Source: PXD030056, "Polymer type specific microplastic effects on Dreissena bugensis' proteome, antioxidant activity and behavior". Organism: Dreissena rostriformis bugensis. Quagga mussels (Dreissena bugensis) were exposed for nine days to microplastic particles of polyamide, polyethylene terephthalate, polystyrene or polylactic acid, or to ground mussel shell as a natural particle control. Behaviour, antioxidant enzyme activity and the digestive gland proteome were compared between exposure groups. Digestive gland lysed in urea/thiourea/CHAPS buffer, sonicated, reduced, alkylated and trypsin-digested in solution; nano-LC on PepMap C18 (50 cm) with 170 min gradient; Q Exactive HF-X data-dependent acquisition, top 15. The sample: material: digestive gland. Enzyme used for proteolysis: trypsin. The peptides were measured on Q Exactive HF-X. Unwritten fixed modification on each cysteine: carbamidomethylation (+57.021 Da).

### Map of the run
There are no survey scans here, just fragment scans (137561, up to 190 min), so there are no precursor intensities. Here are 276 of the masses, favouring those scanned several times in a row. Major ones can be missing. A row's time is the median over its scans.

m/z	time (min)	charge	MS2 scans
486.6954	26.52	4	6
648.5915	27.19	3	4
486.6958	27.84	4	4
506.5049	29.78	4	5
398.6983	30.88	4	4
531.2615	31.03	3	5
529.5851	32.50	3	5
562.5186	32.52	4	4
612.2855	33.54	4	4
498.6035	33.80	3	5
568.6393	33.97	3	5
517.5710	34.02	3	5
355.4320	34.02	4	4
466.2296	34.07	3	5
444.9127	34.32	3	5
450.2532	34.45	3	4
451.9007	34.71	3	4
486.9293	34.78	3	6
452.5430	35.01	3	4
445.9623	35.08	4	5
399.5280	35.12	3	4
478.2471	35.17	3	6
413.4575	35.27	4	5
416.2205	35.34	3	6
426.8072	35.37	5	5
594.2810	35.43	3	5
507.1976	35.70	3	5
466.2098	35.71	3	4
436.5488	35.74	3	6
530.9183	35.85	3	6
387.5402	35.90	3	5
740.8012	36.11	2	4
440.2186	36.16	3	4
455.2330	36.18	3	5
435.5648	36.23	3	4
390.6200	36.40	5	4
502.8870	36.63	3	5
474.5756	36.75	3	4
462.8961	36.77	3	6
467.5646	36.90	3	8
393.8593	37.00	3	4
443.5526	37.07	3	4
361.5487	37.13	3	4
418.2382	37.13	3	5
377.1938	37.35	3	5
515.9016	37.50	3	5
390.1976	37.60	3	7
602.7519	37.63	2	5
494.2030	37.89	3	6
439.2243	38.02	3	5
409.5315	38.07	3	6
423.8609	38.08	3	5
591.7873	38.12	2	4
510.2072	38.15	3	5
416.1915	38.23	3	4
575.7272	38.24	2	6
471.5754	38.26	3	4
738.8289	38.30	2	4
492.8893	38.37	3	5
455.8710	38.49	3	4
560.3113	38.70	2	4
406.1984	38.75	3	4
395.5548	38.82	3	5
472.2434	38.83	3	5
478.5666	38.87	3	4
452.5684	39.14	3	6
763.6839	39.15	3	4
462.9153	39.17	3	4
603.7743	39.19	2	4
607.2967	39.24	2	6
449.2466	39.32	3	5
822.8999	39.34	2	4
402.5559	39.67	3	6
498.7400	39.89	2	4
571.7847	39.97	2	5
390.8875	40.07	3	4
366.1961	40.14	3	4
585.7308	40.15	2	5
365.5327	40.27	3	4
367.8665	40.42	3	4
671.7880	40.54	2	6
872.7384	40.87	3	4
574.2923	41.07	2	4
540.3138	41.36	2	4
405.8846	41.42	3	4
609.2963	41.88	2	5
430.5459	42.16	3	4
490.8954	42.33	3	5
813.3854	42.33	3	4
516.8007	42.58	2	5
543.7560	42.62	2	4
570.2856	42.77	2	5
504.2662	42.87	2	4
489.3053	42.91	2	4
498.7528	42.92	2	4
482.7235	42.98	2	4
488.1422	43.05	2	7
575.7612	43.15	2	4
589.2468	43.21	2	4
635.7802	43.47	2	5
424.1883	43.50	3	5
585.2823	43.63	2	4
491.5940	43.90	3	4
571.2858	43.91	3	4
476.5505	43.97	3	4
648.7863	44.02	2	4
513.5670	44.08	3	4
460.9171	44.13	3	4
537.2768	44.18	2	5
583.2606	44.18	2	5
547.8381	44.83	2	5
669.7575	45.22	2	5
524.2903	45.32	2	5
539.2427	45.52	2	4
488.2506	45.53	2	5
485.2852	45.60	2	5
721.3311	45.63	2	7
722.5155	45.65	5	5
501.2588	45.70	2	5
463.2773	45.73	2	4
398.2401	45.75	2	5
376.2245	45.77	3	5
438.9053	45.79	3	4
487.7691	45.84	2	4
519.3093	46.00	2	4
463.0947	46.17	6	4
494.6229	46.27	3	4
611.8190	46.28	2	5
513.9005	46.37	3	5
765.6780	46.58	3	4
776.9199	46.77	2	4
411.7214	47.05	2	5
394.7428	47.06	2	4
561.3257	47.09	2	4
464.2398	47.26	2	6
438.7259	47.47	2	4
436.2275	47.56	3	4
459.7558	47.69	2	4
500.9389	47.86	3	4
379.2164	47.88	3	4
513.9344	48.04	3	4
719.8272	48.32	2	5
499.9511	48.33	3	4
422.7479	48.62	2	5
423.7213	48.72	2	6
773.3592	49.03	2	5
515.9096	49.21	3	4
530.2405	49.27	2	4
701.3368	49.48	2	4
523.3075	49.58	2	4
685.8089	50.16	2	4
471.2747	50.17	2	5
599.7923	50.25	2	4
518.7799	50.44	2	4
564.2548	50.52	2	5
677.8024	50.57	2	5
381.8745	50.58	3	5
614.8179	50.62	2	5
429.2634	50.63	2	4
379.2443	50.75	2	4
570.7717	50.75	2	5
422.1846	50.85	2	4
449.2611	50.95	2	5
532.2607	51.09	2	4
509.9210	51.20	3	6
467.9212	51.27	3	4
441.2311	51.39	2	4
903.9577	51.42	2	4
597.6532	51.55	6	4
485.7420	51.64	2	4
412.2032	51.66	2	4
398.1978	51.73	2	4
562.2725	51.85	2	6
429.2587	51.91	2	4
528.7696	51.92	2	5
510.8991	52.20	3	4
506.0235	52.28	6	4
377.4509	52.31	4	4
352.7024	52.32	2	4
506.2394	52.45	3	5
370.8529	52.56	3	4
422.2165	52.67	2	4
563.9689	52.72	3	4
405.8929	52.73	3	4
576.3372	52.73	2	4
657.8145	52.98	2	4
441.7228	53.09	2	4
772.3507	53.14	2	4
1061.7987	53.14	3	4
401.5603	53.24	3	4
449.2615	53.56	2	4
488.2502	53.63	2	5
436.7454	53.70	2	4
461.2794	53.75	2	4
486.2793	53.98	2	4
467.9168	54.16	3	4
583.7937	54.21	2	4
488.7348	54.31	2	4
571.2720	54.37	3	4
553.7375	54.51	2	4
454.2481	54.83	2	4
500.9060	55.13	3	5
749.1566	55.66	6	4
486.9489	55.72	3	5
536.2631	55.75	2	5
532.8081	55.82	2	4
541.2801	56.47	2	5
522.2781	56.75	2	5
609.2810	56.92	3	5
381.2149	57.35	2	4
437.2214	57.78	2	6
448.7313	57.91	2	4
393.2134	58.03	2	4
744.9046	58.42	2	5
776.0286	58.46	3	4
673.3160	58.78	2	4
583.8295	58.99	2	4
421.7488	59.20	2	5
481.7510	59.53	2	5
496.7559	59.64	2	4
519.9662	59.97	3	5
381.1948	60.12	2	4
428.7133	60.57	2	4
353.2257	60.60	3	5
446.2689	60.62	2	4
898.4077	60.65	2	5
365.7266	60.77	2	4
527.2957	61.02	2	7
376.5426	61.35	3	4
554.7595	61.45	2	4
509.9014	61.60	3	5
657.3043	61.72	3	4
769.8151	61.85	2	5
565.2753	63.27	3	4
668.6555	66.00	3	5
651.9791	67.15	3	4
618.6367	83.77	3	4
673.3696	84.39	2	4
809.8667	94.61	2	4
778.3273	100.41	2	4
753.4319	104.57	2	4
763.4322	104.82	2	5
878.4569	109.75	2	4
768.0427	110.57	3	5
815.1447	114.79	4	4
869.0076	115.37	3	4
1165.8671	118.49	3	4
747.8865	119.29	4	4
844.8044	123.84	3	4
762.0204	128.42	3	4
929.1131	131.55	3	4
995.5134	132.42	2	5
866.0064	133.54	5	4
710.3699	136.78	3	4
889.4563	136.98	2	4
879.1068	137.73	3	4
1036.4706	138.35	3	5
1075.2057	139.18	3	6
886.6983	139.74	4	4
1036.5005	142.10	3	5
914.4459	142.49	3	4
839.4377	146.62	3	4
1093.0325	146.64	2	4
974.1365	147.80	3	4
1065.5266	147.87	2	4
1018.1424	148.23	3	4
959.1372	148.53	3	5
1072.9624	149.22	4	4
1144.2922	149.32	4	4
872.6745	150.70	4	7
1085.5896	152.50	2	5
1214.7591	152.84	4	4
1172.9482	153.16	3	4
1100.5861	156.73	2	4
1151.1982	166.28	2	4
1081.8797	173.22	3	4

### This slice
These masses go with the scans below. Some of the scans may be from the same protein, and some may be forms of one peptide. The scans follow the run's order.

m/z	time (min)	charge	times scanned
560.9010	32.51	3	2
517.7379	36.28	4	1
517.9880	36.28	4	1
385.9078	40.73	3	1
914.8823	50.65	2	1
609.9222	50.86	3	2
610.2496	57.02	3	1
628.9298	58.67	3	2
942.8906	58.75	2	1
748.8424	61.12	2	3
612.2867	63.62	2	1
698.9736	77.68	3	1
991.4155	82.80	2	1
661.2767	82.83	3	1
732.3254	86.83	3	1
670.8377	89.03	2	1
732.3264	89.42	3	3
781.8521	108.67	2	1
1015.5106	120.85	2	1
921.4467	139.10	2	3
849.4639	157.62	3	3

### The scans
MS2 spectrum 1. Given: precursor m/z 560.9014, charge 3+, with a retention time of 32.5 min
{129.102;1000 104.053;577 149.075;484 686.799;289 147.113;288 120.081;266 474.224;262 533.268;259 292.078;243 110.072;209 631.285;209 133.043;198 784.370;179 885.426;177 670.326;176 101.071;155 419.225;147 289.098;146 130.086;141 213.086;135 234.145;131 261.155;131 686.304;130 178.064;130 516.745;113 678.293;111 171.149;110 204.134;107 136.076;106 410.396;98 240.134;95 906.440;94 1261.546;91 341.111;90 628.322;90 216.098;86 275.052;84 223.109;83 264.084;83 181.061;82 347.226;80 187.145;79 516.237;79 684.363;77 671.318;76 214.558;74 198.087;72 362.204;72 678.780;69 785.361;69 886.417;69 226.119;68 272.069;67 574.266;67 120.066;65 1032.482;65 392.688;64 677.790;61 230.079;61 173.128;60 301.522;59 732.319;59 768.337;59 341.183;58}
Matched peaks: y(1) +K at 147.113, y(2) +G at 204.134, y(3) +G at 261.155, y(4) +T at 362.204, y(5) +G at 419.225, y(6) +N at 533.268, y(7) +H at 670.326, y(8) +N at 784.370, y(8)²⁺ at 392.688, y(10) +FT at 1032.482, y(10)²⁺ at 516.745, y(11)²⁺ +D at 574.266, y(13) +GG at 1261.546, y(13)²⁺ at 631.285, b(2) +MC at 292.078, y(1)-H2O at 129.102, y(1)-NH3 at 130.086, y(6)-NH3 at 516.237, y(14)-H2O²⁺ at 686.304, y(14)-NH3²⁺ at 686.799, a(2) at 264.084, int TN-H2O at 198.087, int TN at 216.098, int GGD at 230.079, int CQ at 289.098, imm(Q) at 101.071, imm(M) at 104.053, imm(H) at 110.072, imm(F) at 120.081, imm(C(cam)) at 133.043
Proposed peptide: MCQGGDFTNHNGTGGK
Posterior probability: 0.99
Source protein: Peptidyl-prolyl cis-trans isomerase (DPMN_035039, A0A9D4M9T1, Dreissena polymorpha)

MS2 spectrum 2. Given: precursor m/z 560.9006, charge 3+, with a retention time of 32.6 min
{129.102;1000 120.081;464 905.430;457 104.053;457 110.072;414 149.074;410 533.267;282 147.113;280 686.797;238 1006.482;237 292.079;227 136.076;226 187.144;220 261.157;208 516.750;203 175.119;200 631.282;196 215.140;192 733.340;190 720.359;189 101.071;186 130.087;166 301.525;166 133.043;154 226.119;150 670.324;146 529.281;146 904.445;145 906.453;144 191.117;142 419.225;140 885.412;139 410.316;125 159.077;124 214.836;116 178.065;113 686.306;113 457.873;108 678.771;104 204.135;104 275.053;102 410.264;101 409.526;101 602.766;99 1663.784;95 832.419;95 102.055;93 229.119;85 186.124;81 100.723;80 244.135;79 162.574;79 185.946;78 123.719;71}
Same precursor as scan 1 and at about the same time. Shared peaks include scan 1's y(1), y(2), y(3), y(5), y(6), y(7), y(10)²⁺ and y(13)²⁺.
Matched peaks: y(1) +K at 147.113, y(2) +G at 204.135, y(3) +G at 261.157, y(5) +GT at 419.225, y(6) +N at 533.267, y(7) +H at 670.324, y(9) +TN at 885.412, y(10)²⁺ +F at 516.750, y(12)²⁺ +GD at 602.766, y(13)²⁺ +G at 631.282, b(2) +MC at 292.079, y(1)-H2O at 129.102, y(1)-NH3 at 130.087, y(2)-H2O at 186.124, y(14)-H2O²⁺ at 686.306, y(14)-NH3²⁺ at 686.797, imm(Q) at 101.071, imm(M) at 104.053, imm(H) at 110.072, imm(F) at 120.081, imm(C(cam)) at 133.043
Proposed peptide: MCQGGDFTNHNGTGGK
Posterior probability: 0.99
Source protein: Peptidyl-prolyl cis-trans isomerase (DPMN_035039, A0A9D4M9T1, Dreissena polymorpha)

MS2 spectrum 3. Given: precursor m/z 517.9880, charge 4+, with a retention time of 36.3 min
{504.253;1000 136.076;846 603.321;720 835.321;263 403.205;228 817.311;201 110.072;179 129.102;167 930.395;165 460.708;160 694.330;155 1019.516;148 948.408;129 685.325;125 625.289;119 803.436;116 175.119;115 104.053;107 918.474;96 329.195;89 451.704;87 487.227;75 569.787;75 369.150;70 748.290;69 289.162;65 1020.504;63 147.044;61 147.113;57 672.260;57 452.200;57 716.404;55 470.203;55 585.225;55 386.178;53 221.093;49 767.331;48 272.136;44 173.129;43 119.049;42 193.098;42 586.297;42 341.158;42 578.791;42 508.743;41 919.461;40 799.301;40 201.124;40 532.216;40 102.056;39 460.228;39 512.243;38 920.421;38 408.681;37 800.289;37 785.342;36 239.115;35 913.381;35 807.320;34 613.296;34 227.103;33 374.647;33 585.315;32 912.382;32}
Matched peaks: none
Proposed peptide: unassigned

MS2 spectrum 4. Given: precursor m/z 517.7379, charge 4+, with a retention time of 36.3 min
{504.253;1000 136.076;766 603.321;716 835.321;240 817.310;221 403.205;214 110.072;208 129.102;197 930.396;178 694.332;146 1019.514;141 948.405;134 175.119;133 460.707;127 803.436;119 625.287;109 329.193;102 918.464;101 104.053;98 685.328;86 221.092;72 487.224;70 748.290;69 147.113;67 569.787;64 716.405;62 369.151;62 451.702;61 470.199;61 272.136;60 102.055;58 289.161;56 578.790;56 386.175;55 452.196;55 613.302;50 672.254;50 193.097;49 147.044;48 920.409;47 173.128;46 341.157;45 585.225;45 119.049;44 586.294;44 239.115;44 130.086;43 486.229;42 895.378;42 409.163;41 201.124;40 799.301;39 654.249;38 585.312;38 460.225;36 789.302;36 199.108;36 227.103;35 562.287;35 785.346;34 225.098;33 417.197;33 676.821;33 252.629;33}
Matched peaks: y(1) +R at 175.119, y(3) +PG at 329.193, b(2) +TP at 199.108, b(7)²⁺ at 386.175, y(5)-H2O²⁺ at 272.136, imm(E) at 102.055, imm(M) at 104.053, imm(H) at 110.072, imm(Y) at 136.076
Proposed peptide: TPHYGSQTPQHEGSMTPGR
Posterior probability: 0.90
Source protein: Transcription elongation factor SPT5 (DPMN_012785, A0A9D4N6M6, Dreissena polymorpha)

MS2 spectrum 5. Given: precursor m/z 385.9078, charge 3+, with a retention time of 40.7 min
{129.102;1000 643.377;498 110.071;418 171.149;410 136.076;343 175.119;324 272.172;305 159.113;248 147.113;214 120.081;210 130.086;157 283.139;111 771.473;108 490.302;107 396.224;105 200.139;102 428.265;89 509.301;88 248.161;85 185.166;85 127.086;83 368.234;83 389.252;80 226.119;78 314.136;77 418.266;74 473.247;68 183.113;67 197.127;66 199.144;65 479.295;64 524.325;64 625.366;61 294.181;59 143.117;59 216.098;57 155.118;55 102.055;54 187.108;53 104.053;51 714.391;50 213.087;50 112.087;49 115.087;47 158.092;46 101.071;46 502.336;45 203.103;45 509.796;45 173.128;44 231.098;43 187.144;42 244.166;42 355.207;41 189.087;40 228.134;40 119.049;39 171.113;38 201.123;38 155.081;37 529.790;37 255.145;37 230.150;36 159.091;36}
Matched peaks: y(1) +K at 147.113, y(2) +T at 248.161, y(4) +GI at 418.266, y(6) +PQ at 643.377, y(7) +K at 771.473, y(9)²⁺ +SV at 479.295, b(2) +VV at 199.144, y(1)-H2O at 129.102, y(1)-NH3 at 130.086, y(2)-H2O at 230.150, y(4)-NH3²⁺ at 201.123, y(6)-H2O at 625.366, a(2) at 171.149, int PQG at 283.139, int PQGI at 396.224, imm(Q) at 101.071
Proposed peptide: VVSVKPQGITK
Posterior probability: 0.95
Source protein: Transcription elongation factor SPT5 (DPMN_012785, A0A9D4N6M6, Dreissena polymorpha)

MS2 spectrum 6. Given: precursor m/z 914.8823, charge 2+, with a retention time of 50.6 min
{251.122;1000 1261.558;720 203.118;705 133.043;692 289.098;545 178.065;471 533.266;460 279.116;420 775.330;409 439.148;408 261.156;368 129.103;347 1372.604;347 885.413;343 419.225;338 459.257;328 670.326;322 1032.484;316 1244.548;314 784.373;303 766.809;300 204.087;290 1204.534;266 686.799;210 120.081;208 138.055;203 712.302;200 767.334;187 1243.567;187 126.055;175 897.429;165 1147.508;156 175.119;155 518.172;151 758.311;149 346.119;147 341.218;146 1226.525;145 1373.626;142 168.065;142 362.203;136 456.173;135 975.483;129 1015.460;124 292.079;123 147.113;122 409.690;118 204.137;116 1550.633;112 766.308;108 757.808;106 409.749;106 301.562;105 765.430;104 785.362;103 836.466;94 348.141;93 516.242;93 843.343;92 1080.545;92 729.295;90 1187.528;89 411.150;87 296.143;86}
Matched peaks: y(1) +K at 147.113, y(2) +G at 204.137, y(3) +G at 261.156, y(4) +T at 362.203, y(5) +G at 419.225, y(6) +N at 533.266, y(7) +H at 670.326, y(8) +N at 784.373, y(9) +T at 885.413, y(10) +F at 1032.484, y(11) +D at 1147.508, y(12) +G at 1204.534, y(13) +G at 1261.558, y(15)²⁺ +CQ at 775.330, b(2) +FM at 279.116, b(3) +C at 439.148, y(1)-H2O at 129.103, y(6)-NH3 at 516.242, y(10)-NH3 at 1015.460, y(14)-NH3²⁺ at 686.799, y(15)-NH3²⁺ at 766.809, a(2) at 251.122, a(3) at 411.150, int CQ at 289.098, int MC at 292.079, int CQG at 346.119, imm(F) at 120.081, imm(C(cam)) at 133.043
Proposed peptide: FMCQGGDFTNHNGTGGK via the M+1 peak
Posterior probability: 0.99
Source protein: Peptidyl-prolyl cis-trans isomerase (DPMN_035039, A0A9D4M9T1, Dreissena polymorpha)

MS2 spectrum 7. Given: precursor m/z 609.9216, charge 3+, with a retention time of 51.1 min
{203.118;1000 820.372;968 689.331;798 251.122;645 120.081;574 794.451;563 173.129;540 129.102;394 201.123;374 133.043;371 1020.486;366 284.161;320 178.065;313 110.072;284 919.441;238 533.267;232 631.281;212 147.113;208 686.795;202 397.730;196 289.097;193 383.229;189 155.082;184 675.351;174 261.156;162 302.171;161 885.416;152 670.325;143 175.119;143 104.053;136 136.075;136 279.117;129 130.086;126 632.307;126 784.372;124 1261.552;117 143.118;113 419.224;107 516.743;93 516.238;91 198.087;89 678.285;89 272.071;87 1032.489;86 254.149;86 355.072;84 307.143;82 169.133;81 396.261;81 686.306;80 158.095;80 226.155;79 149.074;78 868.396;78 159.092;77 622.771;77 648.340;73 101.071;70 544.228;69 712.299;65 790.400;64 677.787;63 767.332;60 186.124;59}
Relative to scan 1, the neutral mass is about 147.06 Da heavier. The peaks in common include that scan's y(5), y(6), y(7), y(8), y(10), y(10)²⁺, y(13) and y(13)²⁺.
Matched peaks: y(1) +K at 147.113, y(3) +GG at 261.156, y(5) +GT at 419.224, y(6) +N at 533.267, y(7) +H at 670.325, y(8) +N at 784.372, y(9) +T at 885.416, y(10) +F at 1032.489, y(10)²⁺ at 516.743, y(13) +GGD at 1261.552, y(13)²⁺ at 631.281, b(2) +FM at 279.117, y(1)-H2O at 129.102, y(1)-NH3 at 130.086, y(2)-H2O at 186.124, y(6)-NH3 at 516.238, y(9)-NH3 at 868.396, y(13)-NH3²⁺ at 622.771, y(14)-H2O²⁺ at 686.306, y(14)-NH3²⁺ at 686.795, a(2) at 251.122, imm(Q) at 101.071, imm(M) at 104.053, imm(H) at 110.072, imm(F) at 120.081, imm(C(cam)) at 133.043
Proposed peptide: FMCQGGDFTNHNGTGGK
Posterior probability: 0.99
Source protein: Peptidyl-prolyl cis-trans isomerase (DPMN_035039, A0A9D4M9T1, Dreissena polymorpha)
Further peaks fit a co-eluting peptide: SITVMGGNTQGR, 2+, precursor 610.81. Ions: y(1) at 175.119, b(2) at 201.123, b(3) at 302.171, y(6) at 632.307, y(7) at 689.331, y(8) at 820.372, y(9) at 919.441, y(10) at 1020.486

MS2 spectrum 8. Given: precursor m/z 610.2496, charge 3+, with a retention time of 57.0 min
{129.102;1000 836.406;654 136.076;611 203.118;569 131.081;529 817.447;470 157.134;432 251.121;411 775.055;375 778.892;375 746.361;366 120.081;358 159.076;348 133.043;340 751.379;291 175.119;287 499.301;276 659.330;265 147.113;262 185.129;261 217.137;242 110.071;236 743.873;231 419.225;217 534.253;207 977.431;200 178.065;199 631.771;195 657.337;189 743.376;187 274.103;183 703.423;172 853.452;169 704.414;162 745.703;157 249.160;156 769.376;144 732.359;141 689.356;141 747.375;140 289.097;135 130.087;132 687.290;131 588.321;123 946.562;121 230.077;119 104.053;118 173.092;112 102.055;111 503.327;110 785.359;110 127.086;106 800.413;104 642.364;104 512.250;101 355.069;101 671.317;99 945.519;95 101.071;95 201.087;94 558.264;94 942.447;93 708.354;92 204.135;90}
Compared with scan 7, the neutral mass is about 0.98 Da heavier. Shared peaks include that scan's y(1) and y(5). Shifted by that mass, divided by the ion's charge: scan 7's y(6) to 534.253, y(7) to 671.317, y(8) to 785.359, y(13)²⁺ to 631.771.
Matched peaks: y(1) +K at 147.113, y(2) +G at 204.135, y(3)²⁺ +G at 131.081, y(5) +GT at 419.225, y(6) +N(+0.98) at 534.253, y(7) +H at 671.317, y(8) +N at 785.359, y(13)²⁺ at 631.771, y(1)-H2O at 129.102, y(1)-NH3 at 130.087, y(4)-NH3²⁺ at 173.092, y(14)-NH3²⁺ at 687.290, a(2) at 251.121, int GGD at 230.077, int N(+0.98)GT at 274.103, imm(Q) at 101.071, imm(M) at 104.053, imm(H) at 110.071, imm(F) at 120.081, imm(C(cam)) at 133.043
Proposed peptide: FMCQGGDFTNHN(+0.98)GTGGK
Posterior probability: 0.98
Source protein: Peptidyl-prolyl cis-trans isomerase (DPMN_035039, A0A9D4M9T1, Dreissena polymorpha)

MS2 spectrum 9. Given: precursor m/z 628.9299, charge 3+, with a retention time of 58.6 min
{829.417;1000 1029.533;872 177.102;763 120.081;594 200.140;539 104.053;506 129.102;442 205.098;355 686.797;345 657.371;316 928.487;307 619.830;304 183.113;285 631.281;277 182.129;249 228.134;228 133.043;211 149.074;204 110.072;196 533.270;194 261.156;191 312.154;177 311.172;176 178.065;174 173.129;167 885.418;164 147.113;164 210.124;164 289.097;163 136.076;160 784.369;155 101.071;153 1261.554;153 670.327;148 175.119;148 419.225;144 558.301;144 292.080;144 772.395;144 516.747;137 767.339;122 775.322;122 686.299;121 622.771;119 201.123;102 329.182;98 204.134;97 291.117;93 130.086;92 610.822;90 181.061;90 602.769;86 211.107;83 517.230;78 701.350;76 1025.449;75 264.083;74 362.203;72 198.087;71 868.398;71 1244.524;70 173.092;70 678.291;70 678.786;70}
Against scan 7, this peptide measures about 57.02 Da heavier. Recurring here: that scan's y(5), y(6), y(7), y(8), y(9), y(10)²⁺, y(13) and y(13)²⁺.
Matched peaks: y(1) +K at 147.113, y(2) +G at 204.134, y(3) +G at 261.156, y(4) +T at 362.203, y(5) +G at 419.225, y(6) +N at 533.270, y(7) +H at 670.327, y(8) +N at 784.369, y(9) +T at 885.418, y(10)²⁺ +F at 516.747, y(12)²⁺ +GD at 602.769, y(13) +G at 1261.554, y(13)²⁺ at 631.281, y(15)²⁺ +CQ at 775.322, b(2) +GF at 205.098, y(1)-H2O at 129.102, y(1)-NH3 at 130.086, y(4)-NH3²⁺ at 173.092, y(8)-NH3 at 767.339, y(9)-NH3 at 868.398, y(13)-NH3 at 1244.524, y(13)-NH3²⁺ at 622.771, y(14)-H2O²⁺ at 686.299, y(14)-NH3²⁺ at 686.797, a(2) at 177.102, int MC-CO at 264.083, int CQ at 289.097, int MC at 292.080, imm(Q) at 101.071, imm(M) at 104.053, imm(H) at 110.072, imm(F) at 120.081, imm(C(cam)) at 133.043
Proposed peptide: GFMCQGGDFTNHNGTGGK
Posterior probability: 0.99
Source protein: Peptidyl-prolyl cis-trans isomerase (DPMN_035039, A0A9D4M9T1, Dreissena polymorpha)

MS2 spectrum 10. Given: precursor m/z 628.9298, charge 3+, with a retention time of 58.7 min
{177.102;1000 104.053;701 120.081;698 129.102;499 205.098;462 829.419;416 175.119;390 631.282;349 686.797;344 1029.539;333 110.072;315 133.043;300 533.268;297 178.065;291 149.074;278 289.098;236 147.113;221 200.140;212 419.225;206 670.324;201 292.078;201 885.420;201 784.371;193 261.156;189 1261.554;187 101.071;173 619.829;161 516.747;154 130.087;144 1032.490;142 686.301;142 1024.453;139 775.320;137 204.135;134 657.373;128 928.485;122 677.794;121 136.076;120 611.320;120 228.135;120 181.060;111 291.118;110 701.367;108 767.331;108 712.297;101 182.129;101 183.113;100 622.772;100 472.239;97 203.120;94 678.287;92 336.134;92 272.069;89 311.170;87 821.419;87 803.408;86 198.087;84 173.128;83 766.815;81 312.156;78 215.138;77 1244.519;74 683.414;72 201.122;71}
Same precursor as scan 9 and at about the same time. Recurring here: scan 9's y(6), y(7), y(8), y(9), y(10)²⁺, y(13), y(13)²⁺ and y(15)²⁺.
Matched peaks: y(1) +K at 147.113, y(2) +G at 204.135, y(3) +G at 261.156, y(5) +GT at 419.225, y(6) +N at 533.268, y(7) +H at 670.324, y(8) +N at 784.371, y(9) +T at 885.420, y(10) +F at 1032.490, y(10)²⁺ at 516.747, y(13) +GGD at 1261.554, y(13)²⁺ at 631.282, y(15)²⁺ +CQ at 775.320, b(2) +GF at 205.098, b(3) +M at 336.134, y(1)-H2O at 129.102, y(1)-NH3 at 130.087, y(13)-NH3 at 1244.519, y(13)-NH3²⁺ at 622.772, y(14)-H2O²⁺ at 686.301, y(14)-NH3²⁺ at 686.797, y(15)-NH3²⁺ at 766.815, a(2) at 177.102, int CQ at 289.098, int MC at 292.078, imm(Q) at 101.071, imm(M) at 104.053, imm(H) at 110.072, imm(F) at 120.081, imm(C(cam)) at 133.043
Proposed peptide: GFMCQGGDFTNHNGTGGK
Posterior probability: 0.99
Source protein: Peptidyl-prolyl cis-trans isomerase (DPMN_035039, A0A9D4M9T1, Dreissena polymorpha)

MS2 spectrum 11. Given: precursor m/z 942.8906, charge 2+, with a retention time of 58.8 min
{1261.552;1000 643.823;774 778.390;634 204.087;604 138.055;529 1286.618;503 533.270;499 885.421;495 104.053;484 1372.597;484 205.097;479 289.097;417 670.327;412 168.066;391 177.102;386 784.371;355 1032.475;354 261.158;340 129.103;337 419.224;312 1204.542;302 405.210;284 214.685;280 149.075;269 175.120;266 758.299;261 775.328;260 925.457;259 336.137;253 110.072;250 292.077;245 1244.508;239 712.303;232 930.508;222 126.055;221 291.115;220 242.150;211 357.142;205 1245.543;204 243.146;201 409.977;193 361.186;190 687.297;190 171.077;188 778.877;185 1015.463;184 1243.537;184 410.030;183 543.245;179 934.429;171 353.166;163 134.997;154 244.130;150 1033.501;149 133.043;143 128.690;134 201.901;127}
The same neutral mass as scan 10, at another charge and at about the same time. Shared peaks include scan 10's y(5), y(6), y(7), y(8), y(9), y(10), y(13) and y(15)²⁺.
Matched peaks: y(3) +GGK at 261.158, y(5) +GT at 419.224, y(6) +N at 533.270, y(7) +H at 670.327, y(8) +N at 784.371, y(9) +T at 885.421, y(10) +F at 1032.475, y(12) +GD at 1204.542, y(13) +G at 1261.552, y(15)²⁺ +CQ at 775.328, b(2) +GF at 205.097, b(3) +M at 336.137, y(1)-H2O at 129.103, y(3)-H2O at 243.146, y(3)-NH3 at 244.130, y(10)-NH3 at 1015.463, y(13)-H2O at 1243.537, y(13)-NH3 at 1244.508, y(14)-NH3 at 1372.597, a(2) at 177.102, int CQ at 289.097, int MC at 292.077, imm(M) at 104.053, imm(H) at 110.072, imm(C(cam)) at 133.043
Proposed peptide: GFMCQGGDFTNHNGTGGK
Posterior probability: 0.99
Source protein: Peptidyl-prolyl cis-trans isomerase (DPMN_035039, A0A9D4M9T1, Dreissena polymorpha)

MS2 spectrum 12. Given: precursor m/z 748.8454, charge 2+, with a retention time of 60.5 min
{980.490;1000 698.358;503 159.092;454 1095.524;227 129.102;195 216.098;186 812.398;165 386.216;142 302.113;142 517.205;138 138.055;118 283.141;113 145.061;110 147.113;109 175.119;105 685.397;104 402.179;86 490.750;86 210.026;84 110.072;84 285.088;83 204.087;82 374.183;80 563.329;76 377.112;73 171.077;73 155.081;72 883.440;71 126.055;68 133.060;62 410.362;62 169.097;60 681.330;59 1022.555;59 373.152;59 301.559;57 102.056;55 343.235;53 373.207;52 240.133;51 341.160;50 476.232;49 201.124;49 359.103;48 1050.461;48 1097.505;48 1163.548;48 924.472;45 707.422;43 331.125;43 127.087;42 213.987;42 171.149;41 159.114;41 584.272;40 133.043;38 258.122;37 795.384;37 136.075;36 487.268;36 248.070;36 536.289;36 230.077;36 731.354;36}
Matched peaks: y(1) +R at 175.119, y(3) +PN at 386.216, y(4) +T at 487.268, y(6) +PN at 698.358, y(7) +N at 812.398, y(8) +A at 883.440, y(9) +P at 980.490, y(9)²⁺ at 490.750, y(10) +D at 1095.524, b(2) +SG at 145.061, b(3) +A at 216.098, b(4) +W at 402.179, b(5) +D at 517.205, y(5)-NH3 at 584.272, y(6)-NH3 at 681.330, y(7)-NH3 at 795.384, a(4) at 374.183, int PA at 169.097, int AW at 258.122, int PAN at 283.141, int WD at 302.113, int AWD at 373.152, imm(W) at 159.092
Proposed peptide: SGAWDPANPNTPNR
Posterior probability: 0.99
Source protein: Transcription elongation factor SPT5 (DPMN_012785, A0A9D4N6M6, Dreissena polymorpha)

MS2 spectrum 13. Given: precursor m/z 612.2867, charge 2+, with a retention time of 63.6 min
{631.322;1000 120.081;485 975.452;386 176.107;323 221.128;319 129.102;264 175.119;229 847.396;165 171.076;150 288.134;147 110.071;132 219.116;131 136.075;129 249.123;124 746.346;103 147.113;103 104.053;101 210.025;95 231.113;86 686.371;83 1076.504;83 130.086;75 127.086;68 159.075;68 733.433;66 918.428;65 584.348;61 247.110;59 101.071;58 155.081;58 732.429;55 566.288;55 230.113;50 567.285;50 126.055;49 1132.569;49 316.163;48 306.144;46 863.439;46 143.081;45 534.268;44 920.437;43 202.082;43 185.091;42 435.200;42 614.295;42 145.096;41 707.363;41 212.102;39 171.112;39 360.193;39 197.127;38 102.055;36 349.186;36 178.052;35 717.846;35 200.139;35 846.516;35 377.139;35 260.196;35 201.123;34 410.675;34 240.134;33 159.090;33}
Matched peaks: y(1) +R at 175.119, y(3) +ME at 435.200, y(4) +V at 534.268, y(5) +P at 631.322, y(5)²⁺ at 316.163, y(6) +D at 746.346, y(7) +T at 847.396, y(8) +A at 918.428, y(9) +G at 975.452, y(10) +T at 1076.504, b(2) +FT at 249.123, b(3) +G at 306.144, y(5)-NH3 at 614.295, b(2)-H2O at 231.113, b(3)-H2O at 288.134, a(2) at 221.128, int TG at 159.075, int PV at 197.127, int TGA-H2O at 212.102, int TGA at 230.113, imm(E) at 102.055, imm(M) at 104.053, imm(F) at 120.081
Proposed peptide: FTGATDPVMER
Posterior probability: 0.99
Source protein: Argininosuccinate lyase (DPMN_015012, A0A9D4NCU3, Dreissena polymorpha)

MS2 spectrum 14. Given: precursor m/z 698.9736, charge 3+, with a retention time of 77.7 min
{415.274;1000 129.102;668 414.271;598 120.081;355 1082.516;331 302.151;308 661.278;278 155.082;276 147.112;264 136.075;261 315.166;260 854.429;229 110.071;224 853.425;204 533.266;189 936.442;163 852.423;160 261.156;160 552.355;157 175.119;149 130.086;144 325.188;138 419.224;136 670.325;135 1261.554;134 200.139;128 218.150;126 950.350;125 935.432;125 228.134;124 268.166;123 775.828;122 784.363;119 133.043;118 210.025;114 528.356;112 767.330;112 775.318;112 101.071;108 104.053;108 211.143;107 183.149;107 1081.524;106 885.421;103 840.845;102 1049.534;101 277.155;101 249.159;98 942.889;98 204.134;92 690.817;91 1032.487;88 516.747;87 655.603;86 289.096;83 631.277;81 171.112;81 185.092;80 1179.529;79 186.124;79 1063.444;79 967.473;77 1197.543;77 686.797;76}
Compared with scan 9, the neutral mass is about 210.13 Da heavier. Recurring here: that scan's y(6), y(7), y(8), y(9), y(10)²⁺, y(13), y(13)²⁺ and y(15)²⁺.
Matched peaks: y(1) +K at 147.112, y(2) +G at 204.134, y(3) +G at 261.156, y(5) +GT at 419.224, y(6) +N at 533.266, y(7) +H at 670.325, y(8) +N at 784.363, y(9) +T at 885.421, y(10) +F at 1032.487, y(10)²⁺ at 516.747, y(13) +GGD at 1261.554, y(13)²⁺ at 631.277, y(15)²⁺ +CQ at 775.318, y(16)²⁺ +M at 840.845, y(18)²⁺ +GF at 942.889, y(19)³⁺ +P at 661.278, b(2) +IP at 211.143, b(3) +G at 268.166, b(10) at 1063.444, y(1)-H2O at 129.102, y(1)-NH3 at 130.086, y(2)-H2O at 186.124, y(14)-NH3²⁺ at 686.797, a(2) at 183.149, int PGF at 302.151, imm(Q) at 101.071, imm(M) at 104.053, imm(H) at 110.071, imm(F) at 120.081, imm(C(cam)) at 133.043
Proposed peptide: IPGFMCQGGDFTNHNGTGGK
Posterior probability: 0.99
Source protein: Peptidyl-prolyl cis-trans isomerase (DPMN_035039, A0A9D4M9T1, Dreissena polymorpha)

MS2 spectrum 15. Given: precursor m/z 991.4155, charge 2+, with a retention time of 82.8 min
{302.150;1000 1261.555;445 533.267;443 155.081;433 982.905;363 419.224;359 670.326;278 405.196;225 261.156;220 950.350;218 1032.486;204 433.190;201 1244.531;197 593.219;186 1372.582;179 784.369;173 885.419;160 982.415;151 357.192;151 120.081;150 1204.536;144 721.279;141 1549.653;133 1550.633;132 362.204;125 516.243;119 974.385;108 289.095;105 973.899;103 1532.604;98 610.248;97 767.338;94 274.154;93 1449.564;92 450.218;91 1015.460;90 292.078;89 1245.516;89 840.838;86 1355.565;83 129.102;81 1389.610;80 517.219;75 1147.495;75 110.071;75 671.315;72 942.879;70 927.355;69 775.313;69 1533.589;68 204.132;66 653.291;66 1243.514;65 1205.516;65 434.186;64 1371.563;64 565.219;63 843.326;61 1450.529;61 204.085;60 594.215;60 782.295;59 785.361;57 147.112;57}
Relative to scan 9, this peptide measures about 97.05 Da heavier. Recurring here: that scan's y(3), y(4), y(5), y(6), y(7), y(8), y(9) and y(13). Moved by the same mass: scan 9's b(2) to 302.150 (b(3) here).
Matched peaks: y(1) +K at 147.112, y(2) +G at 204.132, y(3) +G at 261.156, y(4) +T at 362.204, y(5) +G at 419.224, y(6) +N at 533.267, y(7) +H at 670.326, y(8) +N at 784.369, y(9) +T at 885.419, y(10) +F at 1032.486, y(12) +GD at 1204.536, y(13) +G at 1261.555, y(14) +Q at 1389.610, y(15) +C at 1549.653, y(16)²⁺ +M at 840.838, b(2) +PG at 155.081, b(3) +F at 302.150, b(4) +M at 433.190, b(5) +C at 593.219, b(6) +Q at 721.279, b(9) +GGD at 950.350, b(13) at 1449.564, y(1)-H2O at 129.102, y(6)-NH3 at 516.243, y(8)-NH3 at 767.338, y(10)-NH3 at 1015.460, y(13)-NH3 at 1244.531, y(14)-NH3 at 1372.582, y(15)-NH3 at 1532.604, a(3) at 274.154, a(4) at 405.196, precursor-H2O²⁺ at 982.415, precursor-NH3²⁺ at 982.905, int CQ at 289.095, int MC at 292.078, imm(H) at 110.071, imm(F) at 120.081
Proposed peptide: PGFMCQGGDFTNHNGTGGK
Posterior probability: 0.99
Source protein: Peptidyl-prolyl cis-trans isomerase (DPMN_035039, A0A9D4M9T1, Dreissena polymorpha)

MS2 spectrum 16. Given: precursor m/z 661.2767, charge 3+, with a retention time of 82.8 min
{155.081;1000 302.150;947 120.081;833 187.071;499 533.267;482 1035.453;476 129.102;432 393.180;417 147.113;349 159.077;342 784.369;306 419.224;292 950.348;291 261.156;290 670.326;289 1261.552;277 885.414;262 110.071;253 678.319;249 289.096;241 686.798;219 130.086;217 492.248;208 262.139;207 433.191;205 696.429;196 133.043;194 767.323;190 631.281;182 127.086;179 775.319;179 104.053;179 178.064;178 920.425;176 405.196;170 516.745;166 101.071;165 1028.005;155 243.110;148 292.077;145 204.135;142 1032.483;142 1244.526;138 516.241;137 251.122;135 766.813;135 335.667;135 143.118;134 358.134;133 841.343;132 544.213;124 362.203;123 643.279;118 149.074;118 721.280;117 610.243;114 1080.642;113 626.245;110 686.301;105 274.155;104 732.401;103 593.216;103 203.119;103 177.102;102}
The same neutral mass as scan 15, in a different charge state and at about the same time. Recurring here: scan 15's y(4), y(5), y(6), y(7), y(8), y(9), y(10) and y(13).
Matched peaks: y(1) +K at 147.113, y(2) +G at 204.135, y(3) +G at 261.156, y(4) +T at 362.203, y(5) +G at 419.224, y(6) +N at 533.267, y(7) +H at 670.326, y(7)²⁺ at 335.667, y(8) +N at 784.369, y(9) +T at 885.414, y(10) +F at 1032.483, y(10)²⁺ at 516.745, y(13) +GGD at 1261.552, y(13)²⁺ at 631.281, y(15)²⁺ +CQ at 775.319, b(2) +PG at 155.081, b(3) +F at 302.150, b(4) +M at 433.191, b(5) +C at 593.216, b(6) +Q at 721.280, b(9) +GGD at 950.348, y(1)-H2O at 129.102, y(1)-NH3 at 130.086, y(6)-NH3 at 516.241, y(13)-NH3 at 1244.526, y(14)-H2O²⁺ at 686.301, y(14)-NH3²⁺ at 686.798, y(15)-NH3²⁺ at 766.813, a(2) at 127.086, a(3) at 274.155, a(4) at 405.196, int GT at 159.077, int QGG at 243.110, int CQ at 289.096, int MC at 292.077, int QGGD at 358.134, imm(Q) at 101.071, imm(M) at 104.053, imm(H) at 110.071, imm(F) at 120.081, imm(C(cam)) at 133.043
Proposed peptide: PGFMCQGGDFTNHNGTGGK
Posterior probability: 0.99
Source protein: Peptidyl-prolyl cis-trans isomerase (DPMN_035039, A0A9D4M9T1, Dreissena polymorpha)

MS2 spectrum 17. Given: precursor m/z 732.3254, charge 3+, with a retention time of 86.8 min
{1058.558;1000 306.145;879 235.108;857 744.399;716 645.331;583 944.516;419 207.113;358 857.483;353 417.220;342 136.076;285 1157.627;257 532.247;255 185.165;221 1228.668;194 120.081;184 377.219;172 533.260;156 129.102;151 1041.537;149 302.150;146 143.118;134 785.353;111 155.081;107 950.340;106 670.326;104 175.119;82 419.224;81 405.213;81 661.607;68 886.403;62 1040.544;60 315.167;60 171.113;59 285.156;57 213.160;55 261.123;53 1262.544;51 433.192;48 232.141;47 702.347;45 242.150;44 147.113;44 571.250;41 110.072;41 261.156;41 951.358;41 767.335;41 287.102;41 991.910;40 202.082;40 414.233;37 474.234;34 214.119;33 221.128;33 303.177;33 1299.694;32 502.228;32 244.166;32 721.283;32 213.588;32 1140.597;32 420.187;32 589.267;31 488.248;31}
Relative to scan 8, the neutral mass is about 366.23 Da heavier. The peaks in common include that scan's y(1), y(5) and y(8).
Matched peaks: y(1) +K at 147.113, y(3) +GG at 261.156, y(5) +GT at 419.224, y(7) +HN at 670.326, y(8) +N(+0.98) at 785.353, y(9) +T at 886.403, y(13) at 1262.544, y(19)²⁺ at 991.910, y(19)³⁺ at 661.607, b(2) +VI at 213.160, y(1)-H2O at 129.102, y(8)-H2O at 767.335, a(2) at 185.165, imm(H) at 110.072, imm(F) at 120.081
Proposed peptide: VIPGFMCQGGDFTN(+0.98)HNGTGGK
Posterior probability: 0.98
Source protein: Peptidyl-prolyl cis-trans isomerase (DPMN_035039, A0A9D4M9T1, Dreissena polymorpha)

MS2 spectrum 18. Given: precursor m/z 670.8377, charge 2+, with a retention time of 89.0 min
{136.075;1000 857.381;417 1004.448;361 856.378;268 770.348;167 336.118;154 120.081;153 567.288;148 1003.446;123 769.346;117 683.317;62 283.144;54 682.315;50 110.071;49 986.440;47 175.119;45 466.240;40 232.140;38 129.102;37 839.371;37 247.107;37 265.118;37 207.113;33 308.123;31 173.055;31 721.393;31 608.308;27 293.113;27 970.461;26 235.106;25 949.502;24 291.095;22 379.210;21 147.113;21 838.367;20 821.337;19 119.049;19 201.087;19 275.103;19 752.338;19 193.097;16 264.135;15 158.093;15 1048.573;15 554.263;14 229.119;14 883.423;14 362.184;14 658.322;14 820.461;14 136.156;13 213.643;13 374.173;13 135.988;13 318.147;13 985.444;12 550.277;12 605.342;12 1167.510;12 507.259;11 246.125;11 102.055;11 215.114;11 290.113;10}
Matched peaks: y(1) +K at 147.113, y(4) +CSI at 507.259, y(5) +T at 608.308, y(6) +I at 721.393, y(7) +V at 820.461, y(8) +E at 949.502, y(9) +V at 1048.573, b(2) +EY at 293.113, y(1)-H2O at 129.102, b(2)-H2O at 275.103, b(3)-H2O at 374.173, a(1) at 102.055, a(2) at 265.118, imm(Y) at 136.075
Proposed peptide: EYVEVITCSIK
Posterior probability: 0.90
Source protein: Protein BRICK1 (DPMN_004822, A0A9D4MRH6, Dreissena polymorpha)

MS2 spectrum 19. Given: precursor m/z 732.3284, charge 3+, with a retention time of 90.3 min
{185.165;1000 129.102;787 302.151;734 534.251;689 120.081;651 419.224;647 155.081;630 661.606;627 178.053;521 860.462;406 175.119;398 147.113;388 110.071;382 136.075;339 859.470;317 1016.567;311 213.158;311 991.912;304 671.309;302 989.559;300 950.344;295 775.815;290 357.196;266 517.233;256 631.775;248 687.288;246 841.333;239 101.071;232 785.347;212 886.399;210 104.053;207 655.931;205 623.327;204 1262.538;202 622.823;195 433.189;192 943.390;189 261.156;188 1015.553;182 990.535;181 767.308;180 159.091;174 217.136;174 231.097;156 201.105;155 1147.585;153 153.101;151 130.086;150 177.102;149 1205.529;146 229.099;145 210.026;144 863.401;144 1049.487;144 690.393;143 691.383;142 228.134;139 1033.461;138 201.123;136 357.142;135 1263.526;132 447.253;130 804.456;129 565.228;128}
The same precursor as scan 17, but 3 min later. A modification may sit on another residue here, which would move the fragments between the two sites. Recurring here: scan 17's y(1), y(3), y(5), y(8), y(9), y(13), y(19)²⁺ and y(19)³⁺.
Matched peaks: y(1) +K at 147.113, y(3) +GG at 261.156, y(5) +GT at 419.224, y(6) +N(+0.98) at 534.251, y(7) +H at 671.309, y(8) +N at 785.347, y(9) +T at 886.399, y(10) +F at 1033.461, y(10)²⁺ at 517.233, y(12) +GD at 1205.529, y(13) +G at 1262.538, y(13)²⁺ at 631.775, y(15)²⁺ +CQ at 775.815, y(16)²⁺ +M at 841.333, y(18)²⁺ +GF at 943.390, y(19)²⁺ +P at 991.912, y(19)³⁺ at 661.606, b(2) +VI at 213.158, y(1)-H2O at 129.102, y(1)-NH3 at 130.086, y(14)-NH3²⁺ at 687.288, y(15)-NH3²⁺ at 767.308, a(2) at 185.165, int PG at 155.081, int PGF at 302.151, int PGFM at 433.189, imm(Q) at 101.071, imm(M) at 104.053, imm(H) at 110.071, imm(F) at 120.081
Proposed peptide: VIPGFMCQGGDFTNHN(+0.98)GTGGK
Posterior probability: 0.99
Source protein: Peptidyl-prolyl cis-trans isomerase (DPMN_035039, A0A9D4M9T1, Dreissena polymorpha)

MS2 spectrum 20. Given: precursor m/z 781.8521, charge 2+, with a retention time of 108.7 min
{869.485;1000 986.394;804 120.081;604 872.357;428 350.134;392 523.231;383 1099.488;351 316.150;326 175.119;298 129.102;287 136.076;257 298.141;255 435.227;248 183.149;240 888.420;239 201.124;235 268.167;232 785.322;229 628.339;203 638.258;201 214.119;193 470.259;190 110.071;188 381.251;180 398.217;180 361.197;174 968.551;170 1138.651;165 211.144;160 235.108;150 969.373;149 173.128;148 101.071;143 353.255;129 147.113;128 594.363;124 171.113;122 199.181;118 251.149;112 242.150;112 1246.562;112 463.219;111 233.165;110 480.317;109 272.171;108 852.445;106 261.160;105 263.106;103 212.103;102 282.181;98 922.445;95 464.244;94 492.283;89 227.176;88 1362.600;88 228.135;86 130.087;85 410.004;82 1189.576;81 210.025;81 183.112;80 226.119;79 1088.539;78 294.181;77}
Matched peaks: y(1) +R at 175.119, y(4) +TSC at 523.231, y(5) +D at 638.258, y(6) +F at 785.322, y(7) +S at 872.357, y(8) +N at 986.394, y(9) +L at 1099.488, y(10) +F at 1246.562, b(2) +IS at 201.124, b(3) +D at 316.150, b(4) +F at 463.219, y(8)-NH3 at 969.373, b(2)-H2O at 183.112, b(3)-H2O at 298.141, a(2) at 173.128, a(4) at 435.227, int SDF at 350.134, imm(F) at 120.081
Proposed peptide: ISDFLNSFDTSCR via the M+1 peak
Posterior probability: 0.99
Source protein: Protein BRICK1 (DPMN_004822, A0A9D4MRH6, Dreissena polymorpha)

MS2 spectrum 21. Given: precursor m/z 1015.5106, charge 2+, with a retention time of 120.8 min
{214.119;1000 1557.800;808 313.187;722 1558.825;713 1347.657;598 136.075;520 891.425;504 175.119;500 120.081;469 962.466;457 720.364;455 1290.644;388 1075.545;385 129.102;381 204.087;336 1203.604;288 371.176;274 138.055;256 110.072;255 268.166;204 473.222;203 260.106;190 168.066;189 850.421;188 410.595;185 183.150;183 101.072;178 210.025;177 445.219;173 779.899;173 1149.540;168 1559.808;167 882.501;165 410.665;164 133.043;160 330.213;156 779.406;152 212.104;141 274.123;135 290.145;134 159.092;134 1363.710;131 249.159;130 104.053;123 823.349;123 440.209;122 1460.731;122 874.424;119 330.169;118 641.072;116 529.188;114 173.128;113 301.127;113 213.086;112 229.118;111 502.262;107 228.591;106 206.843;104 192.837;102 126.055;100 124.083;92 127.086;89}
Matched peaks: y(1) +R at 175.119, y(2) +D at 290.145, y(6) at 720.364, y(8) +GN at 891.425, y(9) +A at 962.466, y(10) +L at 1075.545, y(12) +GA at 1203.604, y(13) +S at 1290.644, y(14) +G at 1347.657, y(15) +L at 1460.731, y(16) +P at 1557.800, y(16)²⁺ at 779.406, b(2) +VN at 214.119, b(3) +V at 313.187, b(4) +C at 473.222, y(17)-H2O²⁺ at 850.421, a(4) at 445.219, int NP at 212.104, int VC at 260.106, int PLG at 268.166, int CPL at 371.176, imm(F) at 120.081, imm(C(cam)) at 133.043
Proposed peptide: VNVCPLGSGALAGNPFSVDR
Posterior probability: 0.99
Source protein: Argininosuccinate lyase (DPMN_015012, A0A9D4NCU3, Dreissena polymorpha)

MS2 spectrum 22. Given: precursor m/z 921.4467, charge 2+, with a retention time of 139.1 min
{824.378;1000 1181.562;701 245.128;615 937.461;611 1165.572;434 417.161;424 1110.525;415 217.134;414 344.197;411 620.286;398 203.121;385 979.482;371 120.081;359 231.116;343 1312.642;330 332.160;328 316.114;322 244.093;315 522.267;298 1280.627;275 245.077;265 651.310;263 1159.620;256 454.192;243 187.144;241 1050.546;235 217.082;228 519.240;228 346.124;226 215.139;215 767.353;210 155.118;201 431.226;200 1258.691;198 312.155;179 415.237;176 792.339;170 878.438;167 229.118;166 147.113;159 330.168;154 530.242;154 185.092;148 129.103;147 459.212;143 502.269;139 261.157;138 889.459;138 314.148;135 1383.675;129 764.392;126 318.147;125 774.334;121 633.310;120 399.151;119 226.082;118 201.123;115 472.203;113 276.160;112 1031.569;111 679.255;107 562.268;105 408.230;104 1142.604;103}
Matched peaks: none
Proposed peptide: no peptide assigned

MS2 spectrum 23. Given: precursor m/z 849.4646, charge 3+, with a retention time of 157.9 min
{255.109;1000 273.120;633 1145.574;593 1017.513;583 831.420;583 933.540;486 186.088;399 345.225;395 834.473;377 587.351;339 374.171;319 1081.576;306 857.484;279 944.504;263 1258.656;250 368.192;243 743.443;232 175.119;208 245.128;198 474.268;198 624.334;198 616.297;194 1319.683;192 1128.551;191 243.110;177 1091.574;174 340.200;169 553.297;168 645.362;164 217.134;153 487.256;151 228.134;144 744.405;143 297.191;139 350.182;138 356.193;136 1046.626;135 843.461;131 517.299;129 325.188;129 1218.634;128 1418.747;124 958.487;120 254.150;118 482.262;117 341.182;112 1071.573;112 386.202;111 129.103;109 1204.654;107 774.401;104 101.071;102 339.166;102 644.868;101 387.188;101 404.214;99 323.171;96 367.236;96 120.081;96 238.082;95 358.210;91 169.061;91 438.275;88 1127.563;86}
Matched peaks: y(1) +R at 175.119, y(3) +GI at 345.225, y(4) +E at 474.268, y(5) +L at 587.351, y(7) +GV at 743.443, y(8) +N at 857.484, y(9) +C at 1017.513, y(10) +Q at 1145.574, y(11) +L at 1258.656, b(9) at 834.473, b(10) +V at 933.540, b(11) +L at 1046.626, y(10)-H2O at 1127.563, y(10)-NH3 at 1128.551, precursor-H2O³⁺ at 843.461, int LNQ at 356.193, imm(Q) at 101.071
Proposed peptide: T(-18.01)PGLIDAALVLNQLQCNGVLEGIR
Posterior probability: 0.50
Alternative assignments: TPGLID(-18.01)AALVLNQLQCNGVLEGIR - 0.35
Source protein: Myosin heavy chain (DPMN_182601, A0A9D4I5J7, Dreissena polymorpha)

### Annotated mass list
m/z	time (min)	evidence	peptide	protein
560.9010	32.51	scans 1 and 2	MCQGGDFTNHNGTGGK	Peptidyl-prolyl cis-trans isomerase (A0A9D4M9T1)
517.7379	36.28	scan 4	TPHYGSQTPQHEGSMTPGR	Transcription elongation factor SPT5 (A0A9D4N6M6)
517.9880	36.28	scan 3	unknown	-
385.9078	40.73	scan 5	VVSVKPQGITK	Transcription elongation factor SPT5 (A0A9D4N6M6)
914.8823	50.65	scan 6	FMCQGGDFTNHNGTGGK via the M+1 peak	Peptidyl-prolyl cis-trans isomerase (A0A9D4M9T1)
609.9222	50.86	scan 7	FMCQGGDFTNHNGTGGK	Peptidyl-prolyl cis-trans isomerase (A0A9D4M9T1)
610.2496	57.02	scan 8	FMCQGGDFTNHN(+0.98)GTGGK	Peptidyl-prolyl cis-trans isomerase (A0A9D4M9T1)
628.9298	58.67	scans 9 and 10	GFMCQGGDFTNHNGTGGK	Peptidyl-prolyl cis-trans isomerase (A0A9D4M9T1)
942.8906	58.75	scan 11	GFMCQGGDFTNHNGTGGK	Peptidyl-prolyl cis-trans isomerase (A0A9D4M9T1)
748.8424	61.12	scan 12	SGAWDPANPNTPNR	Transcription elongation factor SPT5 (A0A9D4N6M6)
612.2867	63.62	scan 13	FTGATDPVMER	Argininosuccinate lyase (A0A9D4NCU3)
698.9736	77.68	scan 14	IPGFMCQGGDFTNHNGTGGK	Peptidyl-prolyl cis-trans isomerase (A0A9D4M9T1)
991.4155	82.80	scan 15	PGFMCQGGDFTNHNGTGGK	Peptidyl-prolyl cis-trans isomerase (A0A9D4M9T1)
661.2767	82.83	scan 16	PGFMCQGGDFTNHNGTGGK	Peptidyl-prolyl cis-trans isomerase (A0A9D4M9T1)
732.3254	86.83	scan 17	VIPGFMCQGGDFTN(+0.98)HNGTGGK	Peptidyl-prolyl cis-trans isomerase (A0A9D4M9T1)
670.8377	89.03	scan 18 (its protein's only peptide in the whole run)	EYVEVITCSIK	Protein BRICK1 (A0A9D4MRH6) (rests on one peptide)
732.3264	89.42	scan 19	VIPGFMCQGGDFTNHN(+0.98)GTGGK	Peptidyl-prolyl cis-trans isomerase (A0A9D4M9T1)
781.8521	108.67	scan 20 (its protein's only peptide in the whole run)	ISDFLNSFDTSCR via the M+1 peak	Protein BRICK1 (A0A9D4MRH6) (rests on one peptide)
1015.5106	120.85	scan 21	VNVCPLGSGALAGNPFSVDR	Argininosuccinate lyase (A0A9D4NCU3)
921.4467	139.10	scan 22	unknown	-
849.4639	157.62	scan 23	T(-18.01)PGLIDAALVLNQLQCNGVLEGIR (site uncertain)	Myosin heavy chain (A0A9D4I5J7)

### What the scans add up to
- Scans 1, 2, 6, 7, 8, 9, 10, 11, 14, 15, 16, 17 and 19: 6 peptides of Peptidyl-prolyl cis-trans isomerase (DPMN_035039, A0A9D4M9T1, Dreissena polymorpha). These scans cover residues 56-76 of its 164 residues.
- Scans 4, 5 and 12: 3 peptides of Transcription elongation factor SPT5 (DPMN_012785, A0A9D4N6M6, Dreissena polymorpha). These scans cover residues 590-600 and 819-851 of its 1057 residues.
- Scans 13 and 21: 2 peptides of Argininosuccinate lyase (DPMN_015012, A0A9D4NCU3, Dreissena polymorpha). These scans cover residues 16-26 and 197-216 of its 470 residues.
- Scans 18 and 20: 2 peptides of Protein BRICK1 (DPMN_004822, A0A9D4MRH6, Dreissena polymorpha). These scans cover residues 22-32 and 34-46 of its 77 residues.